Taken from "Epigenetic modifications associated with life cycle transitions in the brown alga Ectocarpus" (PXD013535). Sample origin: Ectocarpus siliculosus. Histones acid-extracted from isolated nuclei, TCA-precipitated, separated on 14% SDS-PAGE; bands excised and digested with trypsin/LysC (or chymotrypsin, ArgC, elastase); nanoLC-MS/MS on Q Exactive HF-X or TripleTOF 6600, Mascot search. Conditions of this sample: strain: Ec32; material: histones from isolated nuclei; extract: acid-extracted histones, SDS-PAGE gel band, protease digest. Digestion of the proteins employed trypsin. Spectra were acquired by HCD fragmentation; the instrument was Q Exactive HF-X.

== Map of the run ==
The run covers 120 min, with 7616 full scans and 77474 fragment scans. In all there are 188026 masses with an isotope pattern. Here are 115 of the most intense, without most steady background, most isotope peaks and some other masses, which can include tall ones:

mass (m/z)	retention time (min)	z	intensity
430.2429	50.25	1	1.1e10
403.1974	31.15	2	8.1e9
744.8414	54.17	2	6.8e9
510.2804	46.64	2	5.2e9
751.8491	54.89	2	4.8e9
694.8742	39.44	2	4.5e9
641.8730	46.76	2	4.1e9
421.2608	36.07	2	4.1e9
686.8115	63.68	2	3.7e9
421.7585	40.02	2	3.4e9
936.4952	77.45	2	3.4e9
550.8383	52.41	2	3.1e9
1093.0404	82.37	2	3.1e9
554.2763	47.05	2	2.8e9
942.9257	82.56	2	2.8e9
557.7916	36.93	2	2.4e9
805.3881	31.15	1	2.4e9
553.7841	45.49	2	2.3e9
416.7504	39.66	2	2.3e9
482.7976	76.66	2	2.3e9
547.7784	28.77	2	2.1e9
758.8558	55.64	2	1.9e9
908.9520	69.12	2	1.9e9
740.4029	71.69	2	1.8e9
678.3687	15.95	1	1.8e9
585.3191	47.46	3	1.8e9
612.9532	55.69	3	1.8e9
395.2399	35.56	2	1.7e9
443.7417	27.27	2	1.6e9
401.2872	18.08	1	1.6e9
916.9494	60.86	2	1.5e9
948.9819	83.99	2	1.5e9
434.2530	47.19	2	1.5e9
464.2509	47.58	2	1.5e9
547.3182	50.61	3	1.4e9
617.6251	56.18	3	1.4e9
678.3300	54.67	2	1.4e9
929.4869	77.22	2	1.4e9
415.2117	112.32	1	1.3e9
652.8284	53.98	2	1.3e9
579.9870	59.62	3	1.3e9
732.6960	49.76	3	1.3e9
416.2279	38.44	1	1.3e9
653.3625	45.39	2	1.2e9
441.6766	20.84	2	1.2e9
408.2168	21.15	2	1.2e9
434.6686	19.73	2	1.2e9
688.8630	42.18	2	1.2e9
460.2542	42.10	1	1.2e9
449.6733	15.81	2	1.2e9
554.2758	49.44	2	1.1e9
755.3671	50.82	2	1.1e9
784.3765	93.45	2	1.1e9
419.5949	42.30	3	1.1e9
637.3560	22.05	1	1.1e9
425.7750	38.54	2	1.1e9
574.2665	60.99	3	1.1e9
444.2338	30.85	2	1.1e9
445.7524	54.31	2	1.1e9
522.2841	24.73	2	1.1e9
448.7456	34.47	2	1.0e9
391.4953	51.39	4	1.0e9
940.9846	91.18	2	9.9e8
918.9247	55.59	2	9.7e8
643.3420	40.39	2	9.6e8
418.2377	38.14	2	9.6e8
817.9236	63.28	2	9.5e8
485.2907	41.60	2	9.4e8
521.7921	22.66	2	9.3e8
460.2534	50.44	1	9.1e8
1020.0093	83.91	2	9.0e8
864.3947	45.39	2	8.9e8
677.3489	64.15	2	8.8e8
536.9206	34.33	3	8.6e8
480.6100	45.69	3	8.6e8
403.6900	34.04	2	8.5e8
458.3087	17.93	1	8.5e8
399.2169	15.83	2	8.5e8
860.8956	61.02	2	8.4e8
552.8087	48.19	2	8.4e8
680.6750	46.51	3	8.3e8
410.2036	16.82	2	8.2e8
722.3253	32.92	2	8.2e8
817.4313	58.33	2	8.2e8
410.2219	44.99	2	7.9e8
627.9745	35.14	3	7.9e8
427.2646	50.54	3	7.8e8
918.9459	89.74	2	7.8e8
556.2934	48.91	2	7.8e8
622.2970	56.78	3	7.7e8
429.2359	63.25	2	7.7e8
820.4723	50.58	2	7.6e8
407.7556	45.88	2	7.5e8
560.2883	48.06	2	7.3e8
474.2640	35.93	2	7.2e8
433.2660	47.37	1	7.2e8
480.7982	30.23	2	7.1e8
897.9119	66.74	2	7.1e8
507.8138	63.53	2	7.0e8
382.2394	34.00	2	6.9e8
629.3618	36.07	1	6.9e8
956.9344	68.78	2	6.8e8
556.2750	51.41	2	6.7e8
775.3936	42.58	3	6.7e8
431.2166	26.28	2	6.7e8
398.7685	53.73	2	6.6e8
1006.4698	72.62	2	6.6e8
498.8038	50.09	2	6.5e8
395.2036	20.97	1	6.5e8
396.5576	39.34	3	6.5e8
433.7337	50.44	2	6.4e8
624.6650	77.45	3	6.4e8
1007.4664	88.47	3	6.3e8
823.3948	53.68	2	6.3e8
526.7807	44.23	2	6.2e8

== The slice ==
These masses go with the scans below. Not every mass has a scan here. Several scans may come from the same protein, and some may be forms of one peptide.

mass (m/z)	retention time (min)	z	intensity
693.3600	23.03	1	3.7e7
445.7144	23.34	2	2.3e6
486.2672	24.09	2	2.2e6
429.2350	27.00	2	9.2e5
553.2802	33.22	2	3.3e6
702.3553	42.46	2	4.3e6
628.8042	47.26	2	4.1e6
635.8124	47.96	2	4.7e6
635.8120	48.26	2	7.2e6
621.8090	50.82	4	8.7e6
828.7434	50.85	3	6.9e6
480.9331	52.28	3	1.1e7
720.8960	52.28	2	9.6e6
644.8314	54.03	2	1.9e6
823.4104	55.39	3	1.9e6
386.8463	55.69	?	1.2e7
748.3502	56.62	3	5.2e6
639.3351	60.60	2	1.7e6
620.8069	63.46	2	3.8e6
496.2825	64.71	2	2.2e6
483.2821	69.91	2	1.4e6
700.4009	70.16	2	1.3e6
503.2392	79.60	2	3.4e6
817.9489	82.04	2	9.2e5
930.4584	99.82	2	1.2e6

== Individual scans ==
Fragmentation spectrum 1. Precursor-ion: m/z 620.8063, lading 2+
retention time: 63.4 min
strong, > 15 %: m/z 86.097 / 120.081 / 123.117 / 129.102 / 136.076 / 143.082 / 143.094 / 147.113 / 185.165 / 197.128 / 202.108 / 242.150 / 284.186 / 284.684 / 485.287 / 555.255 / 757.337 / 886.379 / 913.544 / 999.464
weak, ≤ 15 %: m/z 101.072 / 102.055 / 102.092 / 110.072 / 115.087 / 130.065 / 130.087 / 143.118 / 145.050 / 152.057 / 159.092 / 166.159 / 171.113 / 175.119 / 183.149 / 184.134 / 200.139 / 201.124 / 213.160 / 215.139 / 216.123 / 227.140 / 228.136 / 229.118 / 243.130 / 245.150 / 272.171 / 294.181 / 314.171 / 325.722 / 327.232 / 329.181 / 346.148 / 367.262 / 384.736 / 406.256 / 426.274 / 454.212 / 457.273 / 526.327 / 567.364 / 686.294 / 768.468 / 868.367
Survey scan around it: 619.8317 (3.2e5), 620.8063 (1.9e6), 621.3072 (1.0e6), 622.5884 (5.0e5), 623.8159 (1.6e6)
Likeliest peptide: AAVLEAMTC(cam)FK
Posterior probability: 99%
Lower-ranked matches: none close
Protein: Delta-aminolevulinic acid dehydratase (ALAD, D8LEC7)
Assignments:
86.097 → imm L/I
242.150 → b3
886.379 → y7
143.082 → b2
120.081 → imm F
757.337 → y6
129.102 → y1-H2O
999.464 → y8
147.113 → y1
555.255 → y4
454.212 → y3
115.087 → a2
686.294 → y5
102.055 → imm E
294.181 → y2
314.171 → internal LEA
130.087 → y1-NH3
868.367 → y7-H2O

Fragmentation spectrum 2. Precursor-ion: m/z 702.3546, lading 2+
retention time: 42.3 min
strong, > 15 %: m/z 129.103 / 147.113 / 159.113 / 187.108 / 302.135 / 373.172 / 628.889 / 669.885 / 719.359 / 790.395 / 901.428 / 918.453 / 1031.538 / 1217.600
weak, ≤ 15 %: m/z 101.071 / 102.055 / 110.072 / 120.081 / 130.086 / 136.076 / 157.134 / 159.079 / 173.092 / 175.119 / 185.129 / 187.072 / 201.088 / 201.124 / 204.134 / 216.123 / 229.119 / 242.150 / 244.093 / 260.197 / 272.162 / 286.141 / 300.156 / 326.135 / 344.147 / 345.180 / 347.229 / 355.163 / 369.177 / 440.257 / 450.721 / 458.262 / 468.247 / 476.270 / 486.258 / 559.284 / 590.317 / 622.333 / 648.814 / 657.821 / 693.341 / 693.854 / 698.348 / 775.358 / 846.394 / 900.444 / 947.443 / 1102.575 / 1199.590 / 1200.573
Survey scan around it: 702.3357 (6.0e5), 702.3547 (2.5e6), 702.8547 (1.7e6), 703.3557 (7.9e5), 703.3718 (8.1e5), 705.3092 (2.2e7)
Likeliest peptide: SVDAIQAENESLK
Posterior probability: 99%
Lower-ranked matches: none close
Protein: Aureochrome 1 (AUR1, D7FMH8)
Assignments:
159.113 → a2
302.135 → b3
373.172 → b4
918.453 → y8
187.108 → b2
790.395 → y7
901.428 → y8-NH3
1031.538 → y9
1217.600 → y11
129.103 → y1-H2O
147.113 → y1
719.359 → y6
590.317 → y5
187.072 → internal DA
900.444 → y8-H2O
347.229 → y3
355.163 → b4-H2O
1102.575 → y10
345.180 → a4
201.124 → internal SL
458.262 → y4-H2O
157.134 → internal AI-CO
300.156 → internal DAI
130.086 → y1-NH3
486.258 → b5
242.150 → internal IQ
101.071 → imm Q
185.129 → internal AI
468.247 → b5-H2O
476.270 → y4
102.055 → imm E
260.197 → y2
244.093 → internal EN
450.721 → y8-H2O 2+
201.088 → internal AE
1199.590 → y11-H2O
173.092 → internal AE-CO
286.141 → internal VDA
1200.573 → y11-NH3

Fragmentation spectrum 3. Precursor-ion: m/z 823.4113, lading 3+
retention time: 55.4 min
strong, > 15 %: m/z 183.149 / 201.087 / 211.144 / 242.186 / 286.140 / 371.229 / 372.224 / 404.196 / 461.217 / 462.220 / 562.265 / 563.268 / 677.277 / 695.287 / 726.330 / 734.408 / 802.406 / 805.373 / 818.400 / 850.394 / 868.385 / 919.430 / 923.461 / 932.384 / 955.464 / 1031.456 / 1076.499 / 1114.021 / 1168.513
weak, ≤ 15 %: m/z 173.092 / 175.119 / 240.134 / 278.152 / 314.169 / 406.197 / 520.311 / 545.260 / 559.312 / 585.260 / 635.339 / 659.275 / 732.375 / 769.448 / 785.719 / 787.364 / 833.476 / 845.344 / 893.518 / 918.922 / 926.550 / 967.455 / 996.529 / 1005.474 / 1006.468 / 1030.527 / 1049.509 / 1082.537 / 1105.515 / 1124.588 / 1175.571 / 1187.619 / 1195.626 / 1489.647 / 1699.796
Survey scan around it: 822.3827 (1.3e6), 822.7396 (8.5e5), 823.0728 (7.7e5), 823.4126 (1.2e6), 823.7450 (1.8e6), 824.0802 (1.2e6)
Likeliest peptide: LKESTPLPISAYHVSGEYAM(ox)MK
Posterior probability: 80%
Lower-ranked matches: LKESTPLPISAYHVSGEYAMM(ox)K, 10%
The site of the modification is ambiguous.
Protein: Delta-aminolevulinic acid dehydratase (ALAD, D8LEC7)
Assignments for the leading candidate:
850.394 → y15 2+
955.464 → y17 2+
932.384 → y8
242.186 → b2
371.229 → b3
818.400 → y15-CH4SO 2+
1031.456 → y9
923.461 → y17-CH4SO 2+
868.385 → y8-CH4SO
1114.021 → y20 2+
286.140 → internal STP
1168.513 → y10
1699.796 → y15
559.312 → b5
1489.647 → y13
967.455 → y9-CH4SO
1049.509 → y19 2+
845.344 → y7
1105.515 → y20-NH3 2+
278.152 → y2
769.448 → b7
785.719 → y21 3+

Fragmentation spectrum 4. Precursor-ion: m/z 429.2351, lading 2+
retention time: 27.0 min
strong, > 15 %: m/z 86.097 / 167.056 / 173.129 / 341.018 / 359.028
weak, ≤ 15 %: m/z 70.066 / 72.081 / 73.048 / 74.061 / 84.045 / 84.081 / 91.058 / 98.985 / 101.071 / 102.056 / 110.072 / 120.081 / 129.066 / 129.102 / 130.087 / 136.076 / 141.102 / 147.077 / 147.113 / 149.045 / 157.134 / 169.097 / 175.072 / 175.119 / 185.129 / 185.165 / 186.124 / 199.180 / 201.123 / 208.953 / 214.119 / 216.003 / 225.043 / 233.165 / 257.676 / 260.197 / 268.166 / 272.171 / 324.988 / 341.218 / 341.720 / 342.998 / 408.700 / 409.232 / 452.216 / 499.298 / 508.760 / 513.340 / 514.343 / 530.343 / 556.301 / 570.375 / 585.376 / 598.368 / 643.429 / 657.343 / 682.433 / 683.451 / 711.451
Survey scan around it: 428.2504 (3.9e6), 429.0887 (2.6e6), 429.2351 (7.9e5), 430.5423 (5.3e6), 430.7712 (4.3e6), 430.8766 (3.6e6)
Likeliest peptide: SLTFHPR
Posterior probability: 98%
Lower-ranked matches: none close
Protein: Spliceosomal protein sap, putative (Esi_0058_0037, D7G4R9)
Assignments:
86.097 → imm L/I
173.129 → a2
70.066 → imm P
175.119 → y1
120.081 → imm F
201.123 → b2
110.072 → imm H
272.171 → y2
657.343 → y5
556.301 → y4
409.232 → y3
74.061 → imm T

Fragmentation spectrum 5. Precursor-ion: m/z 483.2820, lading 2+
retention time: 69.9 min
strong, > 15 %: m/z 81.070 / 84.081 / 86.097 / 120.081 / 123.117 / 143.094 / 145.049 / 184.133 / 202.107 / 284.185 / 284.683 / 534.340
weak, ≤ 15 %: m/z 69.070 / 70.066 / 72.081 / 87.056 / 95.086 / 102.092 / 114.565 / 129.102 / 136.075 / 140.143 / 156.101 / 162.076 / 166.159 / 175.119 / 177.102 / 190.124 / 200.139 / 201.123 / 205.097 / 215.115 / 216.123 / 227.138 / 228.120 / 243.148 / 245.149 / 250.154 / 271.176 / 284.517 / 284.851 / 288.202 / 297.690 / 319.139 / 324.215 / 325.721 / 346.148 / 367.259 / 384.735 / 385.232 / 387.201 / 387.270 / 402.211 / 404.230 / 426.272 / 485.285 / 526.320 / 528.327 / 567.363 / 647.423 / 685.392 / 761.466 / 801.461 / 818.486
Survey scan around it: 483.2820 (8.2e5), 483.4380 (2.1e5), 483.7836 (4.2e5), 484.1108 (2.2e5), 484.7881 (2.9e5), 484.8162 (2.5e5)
Likeliest peptide: FGNIFVLR
Posterior probability: 99%
Lower-ranked matches: none close
Protein: Spliceosomal protein sap, putative (Esi_0058_0037, D7G4R9)
Assignments:
120.081 → imm F
534.340 → y4
86.097 → imm L/I
319.139 → b3
175.119 → y1
205.097 → b2
87.056 → imm N
387.270 → y3
177.102 → a2
818.486 → y7
647.423 → y5
761.466 → y6
324.215 → y5 2+
72.081 → imm V
288.202 → y2
801.461 → y7-NH3
271.176 → y2-NH3

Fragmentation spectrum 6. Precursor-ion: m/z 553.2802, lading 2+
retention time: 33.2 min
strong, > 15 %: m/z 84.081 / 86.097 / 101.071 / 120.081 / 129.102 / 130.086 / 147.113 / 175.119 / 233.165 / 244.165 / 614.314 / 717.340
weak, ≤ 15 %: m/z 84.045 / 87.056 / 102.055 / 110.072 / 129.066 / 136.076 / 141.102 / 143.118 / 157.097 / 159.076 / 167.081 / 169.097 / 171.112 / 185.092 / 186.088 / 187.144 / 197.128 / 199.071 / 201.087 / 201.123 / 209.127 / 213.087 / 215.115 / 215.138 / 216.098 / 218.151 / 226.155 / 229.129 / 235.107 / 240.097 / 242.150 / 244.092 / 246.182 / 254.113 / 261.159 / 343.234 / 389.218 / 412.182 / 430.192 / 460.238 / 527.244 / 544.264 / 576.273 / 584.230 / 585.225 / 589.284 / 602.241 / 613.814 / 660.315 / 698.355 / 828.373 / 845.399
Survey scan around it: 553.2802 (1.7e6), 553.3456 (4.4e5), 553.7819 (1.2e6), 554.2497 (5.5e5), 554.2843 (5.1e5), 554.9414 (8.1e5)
Likeliest peptide: FLQGAETDPK
Posterior probability: 99%
Lower-ranked matches: none close
Protein: Aureochrome 1 (AUR1, D7FMH8)
Assignments:
244.165 → y2
120.081 → imm F
129.102 → y1-H2O
233.165 → a2
86.097 → imm L/I
147.113 → y1
101.071 → imm Q
717.340 → y7
84.081 → imm K-NH3
130.086 → y1-NH3
261.159 → b2
845.399 → y8
185.092 → internal DP-CO
828.373 → y8-NH3
84.045 → imm E-H2O
226.155 → y2-H2O
102.055 → imm E
460.238 → y4
242.150 → internal LQ
129.066 → internal GA
201.087 → internal AE
213.087 → internal DP
589.284 → y5
186.088 → internal QG
660.315 → y6
389.218 → b3

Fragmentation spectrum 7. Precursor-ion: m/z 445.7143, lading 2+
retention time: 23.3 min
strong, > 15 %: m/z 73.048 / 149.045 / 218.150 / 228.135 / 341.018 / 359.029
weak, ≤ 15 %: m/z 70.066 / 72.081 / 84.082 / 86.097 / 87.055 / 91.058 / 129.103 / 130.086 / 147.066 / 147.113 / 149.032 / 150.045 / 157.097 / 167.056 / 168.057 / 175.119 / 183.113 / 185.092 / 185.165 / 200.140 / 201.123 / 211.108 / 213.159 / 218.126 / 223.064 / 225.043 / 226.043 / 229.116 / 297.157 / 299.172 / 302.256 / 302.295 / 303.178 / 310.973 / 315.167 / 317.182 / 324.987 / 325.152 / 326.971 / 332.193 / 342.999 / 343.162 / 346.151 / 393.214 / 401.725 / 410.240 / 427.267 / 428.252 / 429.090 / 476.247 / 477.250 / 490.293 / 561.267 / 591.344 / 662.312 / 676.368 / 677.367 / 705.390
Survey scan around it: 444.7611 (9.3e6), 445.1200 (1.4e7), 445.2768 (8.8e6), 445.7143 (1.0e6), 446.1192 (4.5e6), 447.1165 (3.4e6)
Likeliest peptide: DLTEEQR
Posterior probability: 25%
Lower-ranked matches: none close
Protein: Aureochrome 1 (AUR1, D7FMH8), if the peptide is right
Assignments:
86.097 → imm L/I
201.123 → a2
662.312 → y5
175.119 → y1
211.108 → b2-H2O
303.178 → y2
229.116 → b2
561.267 → y4

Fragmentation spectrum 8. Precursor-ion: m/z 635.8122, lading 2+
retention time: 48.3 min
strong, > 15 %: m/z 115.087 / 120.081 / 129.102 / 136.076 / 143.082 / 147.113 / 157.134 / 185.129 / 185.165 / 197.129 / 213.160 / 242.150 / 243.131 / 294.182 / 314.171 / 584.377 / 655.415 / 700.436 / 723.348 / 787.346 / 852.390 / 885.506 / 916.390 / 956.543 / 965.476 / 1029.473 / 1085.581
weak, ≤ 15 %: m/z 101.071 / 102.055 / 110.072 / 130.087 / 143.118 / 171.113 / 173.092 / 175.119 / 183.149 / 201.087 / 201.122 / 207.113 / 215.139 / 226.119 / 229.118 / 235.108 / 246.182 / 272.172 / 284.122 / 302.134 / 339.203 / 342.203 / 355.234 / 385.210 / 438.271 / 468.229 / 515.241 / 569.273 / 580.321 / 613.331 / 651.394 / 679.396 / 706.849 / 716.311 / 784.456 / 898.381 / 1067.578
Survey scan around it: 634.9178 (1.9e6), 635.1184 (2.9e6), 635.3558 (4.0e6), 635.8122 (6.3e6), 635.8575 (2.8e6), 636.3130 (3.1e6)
Compared with scan 1, this peptide measures about 30.01 Da heavier. Recurring here: scan 1's b2, b3, y1 and y2. Shifted by that mass: scan 1's y5 to 716.311, y6 to 787.346, y7 to 916.390, y8 to 1029.473.
Likeliest peptide: AAVLEAM(ox)TC(pam)FK
Posterior probability: 90%
Lower-ranked matches: none close
Protein: Delta-aminolevulinic acid dehydratase (ALAD, D8LEC7)
Assignments:
242.150 → b3
916.390 → y7
143.082 → b2
787.346 → y6
147.113 → y1
1029.473 → y8
129.102 → y1-H2O
120.081 → imm F
314.171 → internal LEA
852.390 → y7-CH4SO
965.476 → y8-CH4SO
294.182 → y2
723.348 → y6-CH4SO
115.087 → a2
569.273 → y4
130.087 → y1-NH3
342.203 → internal VLE
468.229 → y3
102.055 → imm E
716.311 → y5
515.241 → y8 2+
355.234 → b4
898.381 → y7-H2O

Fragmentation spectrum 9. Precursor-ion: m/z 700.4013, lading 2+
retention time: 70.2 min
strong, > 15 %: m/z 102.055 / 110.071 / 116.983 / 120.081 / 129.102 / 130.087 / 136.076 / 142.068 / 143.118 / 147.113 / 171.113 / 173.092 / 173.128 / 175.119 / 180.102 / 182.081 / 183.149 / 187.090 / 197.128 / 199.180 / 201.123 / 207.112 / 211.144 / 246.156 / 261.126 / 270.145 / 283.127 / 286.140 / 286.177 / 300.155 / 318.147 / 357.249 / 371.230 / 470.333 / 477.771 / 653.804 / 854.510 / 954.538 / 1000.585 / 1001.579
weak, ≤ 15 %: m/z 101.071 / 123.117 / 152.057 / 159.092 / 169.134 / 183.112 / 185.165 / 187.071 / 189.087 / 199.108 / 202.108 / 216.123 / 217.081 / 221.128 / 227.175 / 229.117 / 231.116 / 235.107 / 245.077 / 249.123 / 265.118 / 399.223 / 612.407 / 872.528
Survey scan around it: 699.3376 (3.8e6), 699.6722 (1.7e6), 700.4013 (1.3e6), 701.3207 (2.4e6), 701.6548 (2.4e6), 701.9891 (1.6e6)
Likeliest peptide: LGEVFNQAALPLK
Posterior probability: 99%
Lower-ranked matches: none close
Protein: Spliceosomal protein sap, putative (Esi_0058_0037, D7G4R9)
Assignments:
357.249 → y3
129.102 → y1-H2O
120.081 → imm F
300.155 → b3
286.140 → internal GEV
171.113 → b2
1001.579 → y9
147.113 → y1
102.055 → imm E
854.510 → y8
143.118 → a2
470.333 → y4
130.087 → y1-NH3
371.230 → a4
399.223 → b4
612.407 → y6
101.071 → imm Q

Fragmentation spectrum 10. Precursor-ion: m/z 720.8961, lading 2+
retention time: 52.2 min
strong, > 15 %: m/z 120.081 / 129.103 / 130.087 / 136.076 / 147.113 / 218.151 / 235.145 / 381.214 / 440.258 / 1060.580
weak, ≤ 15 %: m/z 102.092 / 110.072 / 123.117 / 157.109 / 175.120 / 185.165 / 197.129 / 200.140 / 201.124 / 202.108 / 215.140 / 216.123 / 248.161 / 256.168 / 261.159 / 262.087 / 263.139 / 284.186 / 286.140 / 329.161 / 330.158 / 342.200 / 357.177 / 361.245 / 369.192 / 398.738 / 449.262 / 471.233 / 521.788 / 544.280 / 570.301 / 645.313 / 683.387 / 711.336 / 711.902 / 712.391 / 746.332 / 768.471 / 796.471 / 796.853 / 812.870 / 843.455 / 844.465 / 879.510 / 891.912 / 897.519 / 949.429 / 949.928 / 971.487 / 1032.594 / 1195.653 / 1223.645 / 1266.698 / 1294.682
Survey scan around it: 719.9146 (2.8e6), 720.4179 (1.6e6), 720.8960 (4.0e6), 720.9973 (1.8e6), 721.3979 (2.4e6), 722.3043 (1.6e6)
Likeliest peptide: RAGADVILTYYAK
Posterior probability: 99%
Lower-ranked matches: none close
Protein: Delta-aminolevulinic acid dehydratase (ALAD, D8LEC7)
Assignments:
136.076 → imm Y
129.103 → y1-H2O
147.113 → y1
218.151 → y2
440.258 → b9-H2O 2+
1060.580 → b10
130.087 → y1-NH3
381.214 → y3
683.387 → b7
471.233 → b5
897.519 → b9
879.510 → b9-H2O
796.471 → b8
449.262 → b9 2+
712.391 → p-NH3 2+
1223.645 → b11
521.788 → b10-H2O 2+
1294.682 → b12
544.280 → y4
570.301 → b6
200.140 → y2-H2O
398.738 → b8 2+
1195.653 → a11
286.140 → internal ADV
197.129 → internal LT-H2O
342.200 → b7 2+
201.124 → y2-NH3
768.471 → a8
215.140 → internal LT

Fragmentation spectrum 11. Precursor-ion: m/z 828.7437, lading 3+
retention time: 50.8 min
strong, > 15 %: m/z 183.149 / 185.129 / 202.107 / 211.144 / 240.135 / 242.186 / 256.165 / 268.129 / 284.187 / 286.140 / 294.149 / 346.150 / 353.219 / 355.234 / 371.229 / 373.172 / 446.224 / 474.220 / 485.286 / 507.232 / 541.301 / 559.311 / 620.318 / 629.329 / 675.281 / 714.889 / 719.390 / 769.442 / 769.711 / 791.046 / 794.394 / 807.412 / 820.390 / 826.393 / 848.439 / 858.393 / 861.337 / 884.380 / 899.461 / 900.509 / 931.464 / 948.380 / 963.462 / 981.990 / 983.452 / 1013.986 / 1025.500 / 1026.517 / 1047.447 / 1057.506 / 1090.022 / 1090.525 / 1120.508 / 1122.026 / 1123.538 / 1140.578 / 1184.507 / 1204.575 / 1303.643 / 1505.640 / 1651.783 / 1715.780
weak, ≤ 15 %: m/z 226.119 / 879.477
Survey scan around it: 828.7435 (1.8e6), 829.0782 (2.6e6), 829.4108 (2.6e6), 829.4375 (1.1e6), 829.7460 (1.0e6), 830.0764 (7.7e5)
Likeliest peptide: LKESTPLPISAYHVSGEYAM(ox)M(ox)K
Posterior probability: 99%
Lower-ranked matches: none close
Protein: Delta-aminolevulinic acid dehydratase (ALAD, D8LEC7)
Assignments:
858.393 → y15 2+
242.186 → b2
963.462 → y17 2+
826.393 → y15-CH4SO 2+
371.229 → b3
931.464 → y17-CH4SO 2+
948.380 → y8
884.380 → y8-CH4SO
1090.525 → y20-CH4SO 2+ iso1
559.311 → b5
183.149 → internal PL-CO
1122.026 → y20 2+
1047.447 → y9
719.390 → b13 2+
286.140 → internal STP
983.452 → y9-CH4SO
1184.507 → y10
1090.022 → y20-CH4SO 2+
211.144 → internal PL
1057.506 → y19 2+
769.442 → b7
294.149 → y2
807.412 → p-CH4SO 3+
1715.780 → y15
541.301 → b5-H2O
1651.783 → y15-CH4SO
1120.508 → y10-CH4SO
1025.500 → y19-CH4SO 2+
353.219 → b3-H2O
791.046 → y21 3+
373.172 → internal VSGE
268.129 → internal STP-H2O
1013.986 → y18 2+
1505.640 → y13
675.281 → y5
981.990 → y18-CH4SO 2+
446.224 → internal KEST

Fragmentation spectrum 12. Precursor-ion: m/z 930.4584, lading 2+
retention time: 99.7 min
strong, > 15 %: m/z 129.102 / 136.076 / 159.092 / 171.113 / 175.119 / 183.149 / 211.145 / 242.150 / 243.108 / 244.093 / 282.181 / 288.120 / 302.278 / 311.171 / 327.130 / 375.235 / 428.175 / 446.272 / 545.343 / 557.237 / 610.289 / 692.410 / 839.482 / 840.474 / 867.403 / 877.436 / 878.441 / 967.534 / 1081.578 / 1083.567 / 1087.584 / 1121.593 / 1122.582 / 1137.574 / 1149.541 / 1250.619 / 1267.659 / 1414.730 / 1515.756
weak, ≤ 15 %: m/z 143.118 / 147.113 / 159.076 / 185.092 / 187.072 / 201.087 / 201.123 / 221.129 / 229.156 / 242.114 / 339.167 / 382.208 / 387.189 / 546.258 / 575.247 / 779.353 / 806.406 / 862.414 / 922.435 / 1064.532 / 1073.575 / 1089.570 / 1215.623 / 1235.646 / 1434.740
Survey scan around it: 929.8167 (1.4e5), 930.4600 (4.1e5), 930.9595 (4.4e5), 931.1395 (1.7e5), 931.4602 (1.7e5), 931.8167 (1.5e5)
Likeliest peptide: ADGTTFWNQFFVASLR
Posterior probability: 99%
Lower-ranked matches: none close
Protein: Aureochrome 1 (AUR1, D7FMH8)
Assignments:
1267.659 → y10
1081.578 → y9
1414.730 → y11
839.482 → y7
175.119 → y1
967.534 → y8
446.272 → y4
692.410 → y6
545.343 → y5
159.092 → imm W
375.235 → y3
428.175 → b5-H2O
171.113 → internal VA
243.108 → internal NQ
244.093 → b3
327.130 → b4-H2O
159.076 → a2
575.247 → b6-H2O
187.072 → b2
201.123 → internal SL
143.118 → internal VA-CO

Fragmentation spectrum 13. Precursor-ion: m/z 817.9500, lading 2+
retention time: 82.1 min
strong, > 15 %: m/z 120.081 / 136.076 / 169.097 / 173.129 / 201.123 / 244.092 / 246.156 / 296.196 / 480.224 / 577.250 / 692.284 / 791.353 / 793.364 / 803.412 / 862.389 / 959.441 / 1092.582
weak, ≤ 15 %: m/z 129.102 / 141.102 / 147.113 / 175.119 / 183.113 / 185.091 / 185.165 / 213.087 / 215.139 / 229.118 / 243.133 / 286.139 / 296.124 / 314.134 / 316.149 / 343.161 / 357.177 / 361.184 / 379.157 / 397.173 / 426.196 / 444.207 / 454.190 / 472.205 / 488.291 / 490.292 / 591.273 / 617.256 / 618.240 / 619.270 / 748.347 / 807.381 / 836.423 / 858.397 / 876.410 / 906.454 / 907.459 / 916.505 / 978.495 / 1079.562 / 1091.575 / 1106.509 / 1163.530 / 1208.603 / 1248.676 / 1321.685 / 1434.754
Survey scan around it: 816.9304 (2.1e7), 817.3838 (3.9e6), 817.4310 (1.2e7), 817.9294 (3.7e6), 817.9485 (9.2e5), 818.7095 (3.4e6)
Likeliest peptide: VTILEYLPETSELK
Posterior probability: 99%
Lower-ranked matches: none close
Protein: Spliceosomal protein sap, putative (Esi_0058_0037, D7G4R9)
Assignments:
803.412 → y7
201.123 → b2
136.076 → imm Y
173.129 → a2
296.196 → b3-H2O
1079.562 → y9
129.102 → y1-H2O
1208.603 → y10
916.505 → y8
1321.685 → y11
147.113 → y1
183.113 → b2-H2O
Likely co-fragmented peptide: QDLYDLGAPDTTGFPAVDTDDAR (3+, m/z 818.38): y1 175.119, b2 244.092, y2 246.156, b3 357.177, y3 361.184, y6 692.284, b6 748.347, y7 791.353, y8 862.389, b8 876.410, y9 959.441, y10 1106.509, y11 1163.530

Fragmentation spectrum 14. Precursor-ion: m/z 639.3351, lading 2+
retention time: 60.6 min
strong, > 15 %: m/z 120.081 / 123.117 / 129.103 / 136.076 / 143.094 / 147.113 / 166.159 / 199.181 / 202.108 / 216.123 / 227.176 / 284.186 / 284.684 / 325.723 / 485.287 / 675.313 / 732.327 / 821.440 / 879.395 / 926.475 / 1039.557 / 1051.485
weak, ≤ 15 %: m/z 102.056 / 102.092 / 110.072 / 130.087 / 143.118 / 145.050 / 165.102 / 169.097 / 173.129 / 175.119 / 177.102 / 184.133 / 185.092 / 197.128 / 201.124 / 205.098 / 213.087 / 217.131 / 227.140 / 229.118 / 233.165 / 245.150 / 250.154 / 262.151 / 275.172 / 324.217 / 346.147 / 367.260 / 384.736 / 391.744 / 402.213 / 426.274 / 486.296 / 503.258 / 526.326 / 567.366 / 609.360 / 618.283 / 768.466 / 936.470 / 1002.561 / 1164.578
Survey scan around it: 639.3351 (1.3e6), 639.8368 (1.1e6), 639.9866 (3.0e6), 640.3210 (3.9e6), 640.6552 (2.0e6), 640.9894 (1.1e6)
Likeliest peptide: ILDDPDYSLVK
Posterior probability: 99%
Lower-ranked matches: none close
Protein: Aureochrome 1 (AUR1, D7FMH8)
Assignments:
199.181 → a2
129.103 → y1-H2O
821.440 → y7
227.176 → b2
1051.485 → y9
136.076 → imm Y
147.113 → y1
130.087 → y1-NH3
936.470 → y8
1164.578 → y10
609.360 → y5

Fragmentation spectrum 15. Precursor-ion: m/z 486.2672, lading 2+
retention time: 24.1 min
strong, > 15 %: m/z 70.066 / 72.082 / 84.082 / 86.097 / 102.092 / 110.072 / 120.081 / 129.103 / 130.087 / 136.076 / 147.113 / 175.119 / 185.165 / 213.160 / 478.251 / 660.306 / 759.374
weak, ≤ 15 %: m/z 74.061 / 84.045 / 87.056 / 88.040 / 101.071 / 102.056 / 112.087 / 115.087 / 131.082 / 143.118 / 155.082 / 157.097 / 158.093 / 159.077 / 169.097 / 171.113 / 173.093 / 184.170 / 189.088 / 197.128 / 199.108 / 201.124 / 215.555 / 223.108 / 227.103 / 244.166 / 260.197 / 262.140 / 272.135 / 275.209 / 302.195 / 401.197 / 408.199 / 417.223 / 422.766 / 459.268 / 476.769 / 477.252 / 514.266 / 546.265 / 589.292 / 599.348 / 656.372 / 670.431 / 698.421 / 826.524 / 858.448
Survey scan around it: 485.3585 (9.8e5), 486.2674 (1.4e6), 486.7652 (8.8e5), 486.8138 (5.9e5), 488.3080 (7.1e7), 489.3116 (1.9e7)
Likeliest peptide: IVVNEQNR
Posterior probability: 99%
Lower-ranked matches: none close
Protein: Aureochrome 1 (AUR1, D7FMH8)
Assignments:
86.097 → imm L/I
185.165 → a2
759.374 → y6
72.082 → imm V
213.160 → b2
175.119 → y1
660.306 → y5
112.087 → imm R-NH3
102.056 → imm E
84.045 → imm E-H2O
858.448 → y7
272.135 → y2-NH3
546.265 → y4
158.093 → y1-NH3
417.223 → y3
87.056 → imm N
101.071 → imm Q

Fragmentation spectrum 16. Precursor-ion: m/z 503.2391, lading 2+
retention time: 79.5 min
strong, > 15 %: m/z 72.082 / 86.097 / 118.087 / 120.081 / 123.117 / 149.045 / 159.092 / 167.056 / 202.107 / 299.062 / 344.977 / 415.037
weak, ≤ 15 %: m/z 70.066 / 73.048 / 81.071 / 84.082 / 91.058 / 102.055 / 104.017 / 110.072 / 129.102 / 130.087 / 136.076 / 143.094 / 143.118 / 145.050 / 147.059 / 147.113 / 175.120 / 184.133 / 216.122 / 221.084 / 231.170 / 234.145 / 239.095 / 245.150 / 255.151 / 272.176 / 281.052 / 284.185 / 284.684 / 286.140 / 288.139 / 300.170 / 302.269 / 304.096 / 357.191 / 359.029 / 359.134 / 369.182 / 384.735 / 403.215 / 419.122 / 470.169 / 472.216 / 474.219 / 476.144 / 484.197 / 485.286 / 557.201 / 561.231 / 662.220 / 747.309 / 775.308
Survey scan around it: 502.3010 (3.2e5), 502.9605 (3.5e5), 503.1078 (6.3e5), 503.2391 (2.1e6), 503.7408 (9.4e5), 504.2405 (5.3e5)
Likeliest peptide: WLC(pam)EDGLV
Posterior probability: 90%
Lower-ranked matches: none close
Protein: Delta-aminolevulinic acid dehydratase (ALAD, D8LEC7)
Assignments:
86.097 → imm L/I
118.087 → y1
72.082 → imm V
159.092 → imm W
419.122 → internal C(pam)ED
272.176 → a2
775.308 → b6
300.170 → b2
476.144 → internal C(pam)EDG
231.170 → y2
747.309 → a6
474.219 → b3
403.215 → y4
102.055 → imm E
286.140 → internal DGL

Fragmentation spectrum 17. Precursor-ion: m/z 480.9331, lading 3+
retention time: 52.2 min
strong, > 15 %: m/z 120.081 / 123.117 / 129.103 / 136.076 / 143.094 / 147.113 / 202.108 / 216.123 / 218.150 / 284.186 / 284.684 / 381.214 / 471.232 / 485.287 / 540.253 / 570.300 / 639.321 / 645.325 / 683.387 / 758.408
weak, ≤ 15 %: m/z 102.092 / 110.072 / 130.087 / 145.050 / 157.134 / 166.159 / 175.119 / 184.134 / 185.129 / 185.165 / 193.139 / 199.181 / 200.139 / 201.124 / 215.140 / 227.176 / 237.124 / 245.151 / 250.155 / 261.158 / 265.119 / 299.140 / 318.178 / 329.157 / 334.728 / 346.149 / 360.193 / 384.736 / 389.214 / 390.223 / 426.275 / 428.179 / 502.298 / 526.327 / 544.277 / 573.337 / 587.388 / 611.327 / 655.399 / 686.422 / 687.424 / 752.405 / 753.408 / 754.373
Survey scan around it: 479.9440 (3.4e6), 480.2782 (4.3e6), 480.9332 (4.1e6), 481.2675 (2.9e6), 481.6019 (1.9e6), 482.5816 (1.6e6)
The same neutral mass as scan 10, at another charge and at about the same time. Recurring here: scan 10's b5, b6, b7, y1, y2, y3 and y4.
Likeliest peptide: RAGADVILTYYAK
Posterior probability: 99%
Lower-ranked matches: none close
Protein: Delta-aminolevulinic acid dehydratase (ALAD, D8LEC7)
Assignments:
471.232 → b5
570.300 → b6
136.076 → imm Y
645.325 → y5
683.387 → b7
129.103 → y1-H2O
758.408 → y6
381.214 → y3
218.150 → y2
147.113 → y1
544.277 → y4
130.087 → y1-NH3
428.179 → internal TYY
201.124 → y2-NH3
390.223 → b8-NH3 2+
200.139 → y2-H2O
Likely co-fragmented peptide: RGDPNVIIALAGNK (3+, m/z 479.94): y2 261.158, y3 318.178, b3 329.157, y4 389.214, y5 502.298, b5 540.253, y6 573.337, b6 639.321, y7 686.422, b7 752.405

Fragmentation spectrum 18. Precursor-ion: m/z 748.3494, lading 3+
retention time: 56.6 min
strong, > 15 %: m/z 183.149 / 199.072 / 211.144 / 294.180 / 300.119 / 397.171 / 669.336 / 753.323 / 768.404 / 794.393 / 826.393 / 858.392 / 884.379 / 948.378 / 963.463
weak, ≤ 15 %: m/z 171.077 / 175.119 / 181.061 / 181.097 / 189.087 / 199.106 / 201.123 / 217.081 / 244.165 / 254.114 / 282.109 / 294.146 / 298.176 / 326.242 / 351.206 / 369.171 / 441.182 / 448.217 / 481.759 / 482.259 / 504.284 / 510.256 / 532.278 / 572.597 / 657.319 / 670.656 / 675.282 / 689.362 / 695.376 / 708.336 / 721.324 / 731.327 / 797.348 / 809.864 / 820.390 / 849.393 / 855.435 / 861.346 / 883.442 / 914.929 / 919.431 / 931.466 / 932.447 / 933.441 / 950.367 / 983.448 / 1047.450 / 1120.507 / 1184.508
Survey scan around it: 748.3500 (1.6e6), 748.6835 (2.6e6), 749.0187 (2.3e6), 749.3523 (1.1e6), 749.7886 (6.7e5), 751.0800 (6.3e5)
Compared with scan 11, this peptide measures about 241.18 Da lighter. Shared peaks include scan 11's y2, y5, y8, y9, y10, y15 2+ and y17 2+.
Likeliest peptide: ESTPLPISAYHVSGEYAM(ox)M(ox)K
Posterior probability: 99%
Lower-ranked matches: none close
Protein: Delta-aminolevulinic acid dehydratase (ALAD, D8LEC7)
Assignments:
858.392 → y15 2+
826.393 → y15-CH4SO 2+
948.378 → y8
199.072 → b2-H2O
884.379 → y8-CH4SO
300.119 → b3-H2O
753.323 → y13 2+
963.463 → y17 2+
397.171 → b4-H2O
669.336 → internal PISAYH
721.324 → y13-CH4SO 2+
1047.450 → y9
294.146 → y2
1184.508 → y10
983.448 → y9-CH4SO
1120.507 → y10-CH4SO
532.278 → internal PISAY
861.346 → y7
914.929 → y16 2+
809.864 → y14 2+
217.081 → b2
675.282 → y5
797.348 → y7-CH4SO
298.176 → internal PIS
849.393 → y15-H2O 2+
189.087 → a2
441.182 → y3
510.256 → b5-H2O

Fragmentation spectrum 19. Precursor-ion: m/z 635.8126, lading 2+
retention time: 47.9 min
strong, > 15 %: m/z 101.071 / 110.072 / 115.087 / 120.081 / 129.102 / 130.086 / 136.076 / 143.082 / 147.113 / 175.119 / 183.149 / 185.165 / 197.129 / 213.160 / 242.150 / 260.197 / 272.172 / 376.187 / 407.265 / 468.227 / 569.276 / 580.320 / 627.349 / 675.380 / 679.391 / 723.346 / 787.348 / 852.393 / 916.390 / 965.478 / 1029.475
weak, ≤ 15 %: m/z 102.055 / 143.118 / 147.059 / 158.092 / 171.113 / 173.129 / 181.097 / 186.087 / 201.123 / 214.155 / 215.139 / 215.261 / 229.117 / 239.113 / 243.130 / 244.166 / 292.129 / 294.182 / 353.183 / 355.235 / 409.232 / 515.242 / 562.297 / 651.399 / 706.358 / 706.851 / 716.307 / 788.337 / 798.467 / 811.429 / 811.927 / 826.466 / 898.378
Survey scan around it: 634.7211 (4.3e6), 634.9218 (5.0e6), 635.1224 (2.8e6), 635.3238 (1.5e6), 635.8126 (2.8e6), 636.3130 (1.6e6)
The same precursor as scan 8 and at about the same time. Recurring here: that scan's y2, y3, y4, y5, y6, y7, y8 and y8 2+.
Likeliest peptide: AAVLEAM(ox)TC(pam)FK
Posterior probability: 90%
Lower-ranked matches: none close
Protein: Delta-aminolevulinic acid dehydratase (ALAD, D8LEC7)
Assignments:
242.150 → b3
120.081 → imm F
916.390 → y7
129.102 → y1-H2O
143.082 → b2
787.348 → y6
147.113 → y1
1029.475 → y8
852.393 → y7-CH4SO
965.478 → y8-CH4SO
115.087 → a2
723.346 → y6-CH4SO
569.276 → y4
468.227 → y3
130.086 → y1-NH3
716.307 → y5
102.055 → imm E
214.155 → a3
294.182 → y2
515.242 → y8 2+
898.378 → y7-H2O
355.235 → b4

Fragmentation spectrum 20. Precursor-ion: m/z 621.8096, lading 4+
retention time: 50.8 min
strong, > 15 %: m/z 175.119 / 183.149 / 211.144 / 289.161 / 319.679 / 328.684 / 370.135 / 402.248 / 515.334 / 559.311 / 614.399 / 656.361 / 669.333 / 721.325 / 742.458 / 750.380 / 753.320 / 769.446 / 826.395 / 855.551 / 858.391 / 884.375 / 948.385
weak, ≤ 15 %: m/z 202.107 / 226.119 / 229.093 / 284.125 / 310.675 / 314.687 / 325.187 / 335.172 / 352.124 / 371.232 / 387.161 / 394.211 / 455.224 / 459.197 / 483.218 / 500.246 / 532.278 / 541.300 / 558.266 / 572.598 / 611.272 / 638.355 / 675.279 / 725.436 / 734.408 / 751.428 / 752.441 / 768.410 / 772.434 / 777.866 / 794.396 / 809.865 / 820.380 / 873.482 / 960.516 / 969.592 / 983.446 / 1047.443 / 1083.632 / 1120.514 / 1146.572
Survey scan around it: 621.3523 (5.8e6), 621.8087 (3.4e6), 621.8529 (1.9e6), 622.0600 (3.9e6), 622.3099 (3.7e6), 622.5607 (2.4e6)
The same neutral mass as scan 11, in a different charge state and at about the same time. Recurring here: scan 11's b3, b5, b7, y5, y8, y9 and y15 2+.
Likeliest peptide: LKESTPLPISAYHVSGEYAM(ox)M(ox)K
Posterior probability: 90%
Lower-ranked matches: none close
Protein: Delta-aminolevulinic acid dehydratase (ALAD, D8LEC7)
Assignments:
826.395 → y15-CH4SO 2+
858.391 → y15 2+
769.446 → b7
753.320 → y13 2+
948.385 → y8
319.679 → b6-H2O 2+
721.325 → y13-CH4SO 2+
559.311 → b5
656.361 → b6
669.333 → internal PISAYH
328.684 → b6 2+
983.446 → y9-CH4SO
1047.443 → y9
541.300 → b5-H2O
459.197 → internal SAYH
751.428 → b7-H2O
809.865 → y14 2+
777.866 → y14-CH4SO 2+
532.278 → internal PISAY
572.598 → y15 3+
1120.514 → y10-CH4SO
371.232 → b3
638.355 → b6-H2O
675.279 → y5
Likely co-fragmented peptide: ASGGNIQVLINR (2+, m/z 621.35): y1 175.119, y2 289.161, b5 387.161, y3 402.248, b6 500.246, y5 614.399, y6 742.458, y10 1083.632

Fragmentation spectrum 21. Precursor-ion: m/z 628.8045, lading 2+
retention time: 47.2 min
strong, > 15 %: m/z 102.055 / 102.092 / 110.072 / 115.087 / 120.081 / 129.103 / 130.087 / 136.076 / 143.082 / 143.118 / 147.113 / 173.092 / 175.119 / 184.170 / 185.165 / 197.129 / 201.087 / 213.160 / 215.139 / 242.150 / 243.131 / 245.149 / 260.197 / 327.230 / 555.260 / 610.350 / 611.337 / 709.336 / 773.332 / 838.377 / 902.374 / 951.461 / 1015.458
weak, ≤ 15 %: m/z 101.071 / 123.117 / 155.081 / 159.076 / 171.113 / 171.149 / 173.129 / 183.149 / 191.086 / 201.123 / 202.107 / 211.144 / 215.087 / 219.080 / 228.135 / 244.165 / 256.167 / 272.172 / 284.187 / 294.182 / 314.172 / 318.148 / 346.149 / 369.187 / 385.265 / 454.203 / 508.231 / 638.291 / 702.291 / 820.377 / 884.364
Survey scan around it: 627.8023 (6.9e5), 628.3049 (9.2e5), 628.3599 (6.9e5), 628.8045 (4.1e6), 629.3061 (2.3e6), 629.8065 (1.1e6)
Relative to scan 8, the neutral mass is about 14.02 Da lighter. Recurring here: that scan's b2, b3, y1 and y2. Moved by the same mass: scan 8's y4 to 555.260, y5 to 702.291, y6 to 773.332, y7 to 902.374, y8 to 1015.458.
Likeliest peptide: AAVLEAM(ox)TC(cam)FK
Posterior probability: 99%
Lower-ranked matches: none close
Protein: Delta-aminolevulinic acid dehydratase (ALAD, D8LEC7)
Assignments:
242.150 → b3
129.103 → y1-H2O
902.374 → y7
143.082 → b2
120.081 → imm F
773.332 → y6
147.113 → y1
1015.458 → y8
838.377 → y7-CH4SO
951.461 → y8-CH4SO
130.087 → y1-NH3
709.336 → y6-CH4SO
115.087 → a2
102.055 → imm E
555.260 → y4
702.291 → y5
314.172 → internal LEA
884.364 → y7-H2O
294.182 → y2
508.231 → y8 2+

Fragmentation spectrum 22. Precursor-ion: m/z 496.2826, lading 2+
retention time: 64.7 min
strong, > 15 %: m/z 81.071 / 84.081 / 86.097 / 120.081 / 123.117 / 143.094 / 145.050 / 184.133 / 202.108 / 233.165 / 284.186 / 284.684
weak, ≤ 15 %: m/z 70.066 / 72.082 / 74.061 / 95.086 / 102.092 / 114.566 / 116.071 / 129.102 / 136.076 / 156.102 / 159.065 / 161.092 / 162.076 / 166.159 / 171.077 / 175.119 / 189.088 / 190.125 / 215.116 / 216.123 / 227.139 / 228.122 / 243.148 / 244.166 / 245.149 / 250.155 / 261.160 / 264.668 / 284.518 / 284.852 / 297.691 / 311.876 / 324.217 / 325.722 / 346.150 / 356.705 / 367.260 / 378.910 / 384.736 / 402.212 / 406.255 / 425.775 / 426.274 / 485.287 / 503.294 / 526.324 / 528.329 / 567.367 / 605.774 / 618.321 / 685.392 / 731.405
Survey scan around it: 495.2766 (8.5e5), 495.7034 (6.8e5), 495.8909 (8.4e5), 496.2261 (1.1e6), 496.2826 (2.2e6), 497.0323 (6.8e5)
Likeliest peptide: FLLDSLQR
Posterior probability: 90%
Lower-ranked matches: none close
Protein: Aureochrome 1 (AUR1, D7FMH8)
Assignments:
120.081 → imm F
233.165 → a2
86.097 → imm L/I
485.287 → y4-H2O
731.405 → y6
261.160 → b2
618.321 → y5
503.294 → y4
243.148 → b2-H2O
175.119 → y1

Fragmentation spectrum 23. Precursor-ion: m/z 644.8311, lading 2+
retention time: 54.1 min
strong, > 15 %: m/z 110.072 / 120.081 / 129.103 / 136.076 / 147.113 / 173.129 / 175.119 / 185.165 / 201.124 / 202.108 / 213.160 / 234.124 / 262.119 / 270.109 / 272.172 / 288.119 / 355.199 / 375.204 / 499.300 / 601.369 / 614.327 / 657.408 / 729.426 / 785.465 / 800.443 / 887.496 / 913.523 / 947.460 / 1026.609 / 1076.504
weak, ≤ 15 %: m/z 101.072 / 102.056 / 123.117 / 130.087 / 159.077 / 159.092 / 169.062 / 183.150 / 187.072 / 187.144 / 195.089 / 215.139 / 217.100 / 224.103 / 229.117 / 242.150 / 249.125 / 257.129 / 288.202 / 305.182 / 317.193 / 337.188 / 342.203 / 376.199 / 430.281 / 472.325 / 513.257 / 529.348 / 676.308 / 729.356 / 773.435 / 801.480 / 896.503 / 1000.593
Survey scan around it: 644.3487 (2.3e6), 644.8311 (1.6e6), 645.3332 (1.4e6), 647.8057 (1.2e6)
Likeliest peptide: LVEFADDQVPR
Posterior probability: 99%
Lower-ranked matches: none close
Protein: Spliceosomal protein sap, putative (Esi_0058_0037, D7G4R9)
Assignments:
185.165 → a2
213.160 → b2
175.119 → y1
120.081 → imm F
1076.504 → y9
272.172 → y2
947.460 → y8
499.300 → y4
614.327 → y5
729.356 → y6
342.203 → b3
102.056 → imm E
101.072 → imm Q

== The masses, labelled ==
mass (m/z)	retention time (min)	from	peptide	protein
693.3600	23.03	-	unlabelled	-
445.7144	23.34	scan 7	DLTEEQR (only a guess)	AUR1, if the peptide is right
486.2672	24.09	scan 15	IVVNEQNR	AUR1
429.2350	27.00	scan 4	SLTFHPR	Spliceosomal protein sap, putative (D7G4R9)
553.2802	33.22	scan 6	FLQGAETDPK	AUR1
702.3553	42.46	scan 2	SVDAIQAENESLK	AUR1
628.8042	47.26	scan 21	AAVLEAM(ox)TC(cam)FK	ALAD
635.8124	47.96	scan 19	AAVLEAM(ox)TC(pam)FK	ALAD
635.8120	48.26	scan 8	AAVLEAM(ox)TC(pam)FK	ALAD
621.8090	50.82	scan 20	LKESTPLPISAYHVSGEYAM(ox)M(ox)K	ALAD
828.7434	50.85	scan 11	LKESTPLPISAYHVSGEYAM(ox)M(ox)K	ALAD
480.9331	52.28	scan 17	RAGADVILTYYAK	ALAD
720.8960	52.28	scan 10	RAGADVILTYYAK	ALAD
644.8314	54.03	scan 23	LVEFADDQVPR	Spliceosomal protein sap, putative (D7G4R9)
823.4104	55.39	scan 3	LKESTPLPISAYHVSGEYAM(ox)MK (site uncertain)	ALAD
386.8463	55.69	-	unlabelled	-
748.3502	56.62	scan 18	ESTPLPISAYHVSGEYAM(ox)M(ox)K	ALAD
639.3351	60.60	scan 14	ILDDPDYSLVK	AUR1
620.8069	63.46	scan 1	AAVLEAMTC(cam)FK	ALAD
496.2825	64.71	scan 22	FLLDSLQR	AUR1
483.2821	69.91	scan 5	FGNIFVLR	Spliceosomal protein sap, putative (D7G4R9)
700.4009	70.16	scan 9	LGEVFNQAALPLK	Spliceosomal protein sap, putative (D7G4R9)
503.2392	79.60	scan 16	WLC(pam)EDGLV	ALAD
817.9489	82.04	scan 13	VTILEYLPETSELK	Spliceosomal protein sap, putative (D7G4R9)
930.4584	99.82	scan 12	ADGTTFWNQFFVASLR	AUR1

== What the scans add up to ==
- Scans 1, 3, 8, 10, 11, 16, 17, 18, 19, 20 and 21: 5 peptides of Delta-aminolevulinic acid dehydratase (ALAD, D8LEC7). These scans cover residues 344-365, 377-400 and 405-412 of its 412 residues.
- Scans 2, 6, 12, 14, 15 and 22: 6 peptides of Aureochrome 1 (AUR1, D7FMH8). These scans cover residues 372-392, 430-440, 486-495, 519-534 and 557-564 of its 621 residues. Scan 7 may belong here too.
- Scans 4, 5, 9, 13 and 23: 5 peptides of Spliceosomal protein sap, putative (Esi_0058_0037, D7G4R9). These scans cover residues 88-101, 775-787, 955-961, 1062-1072 and 1091-1098 of its 1256 residues.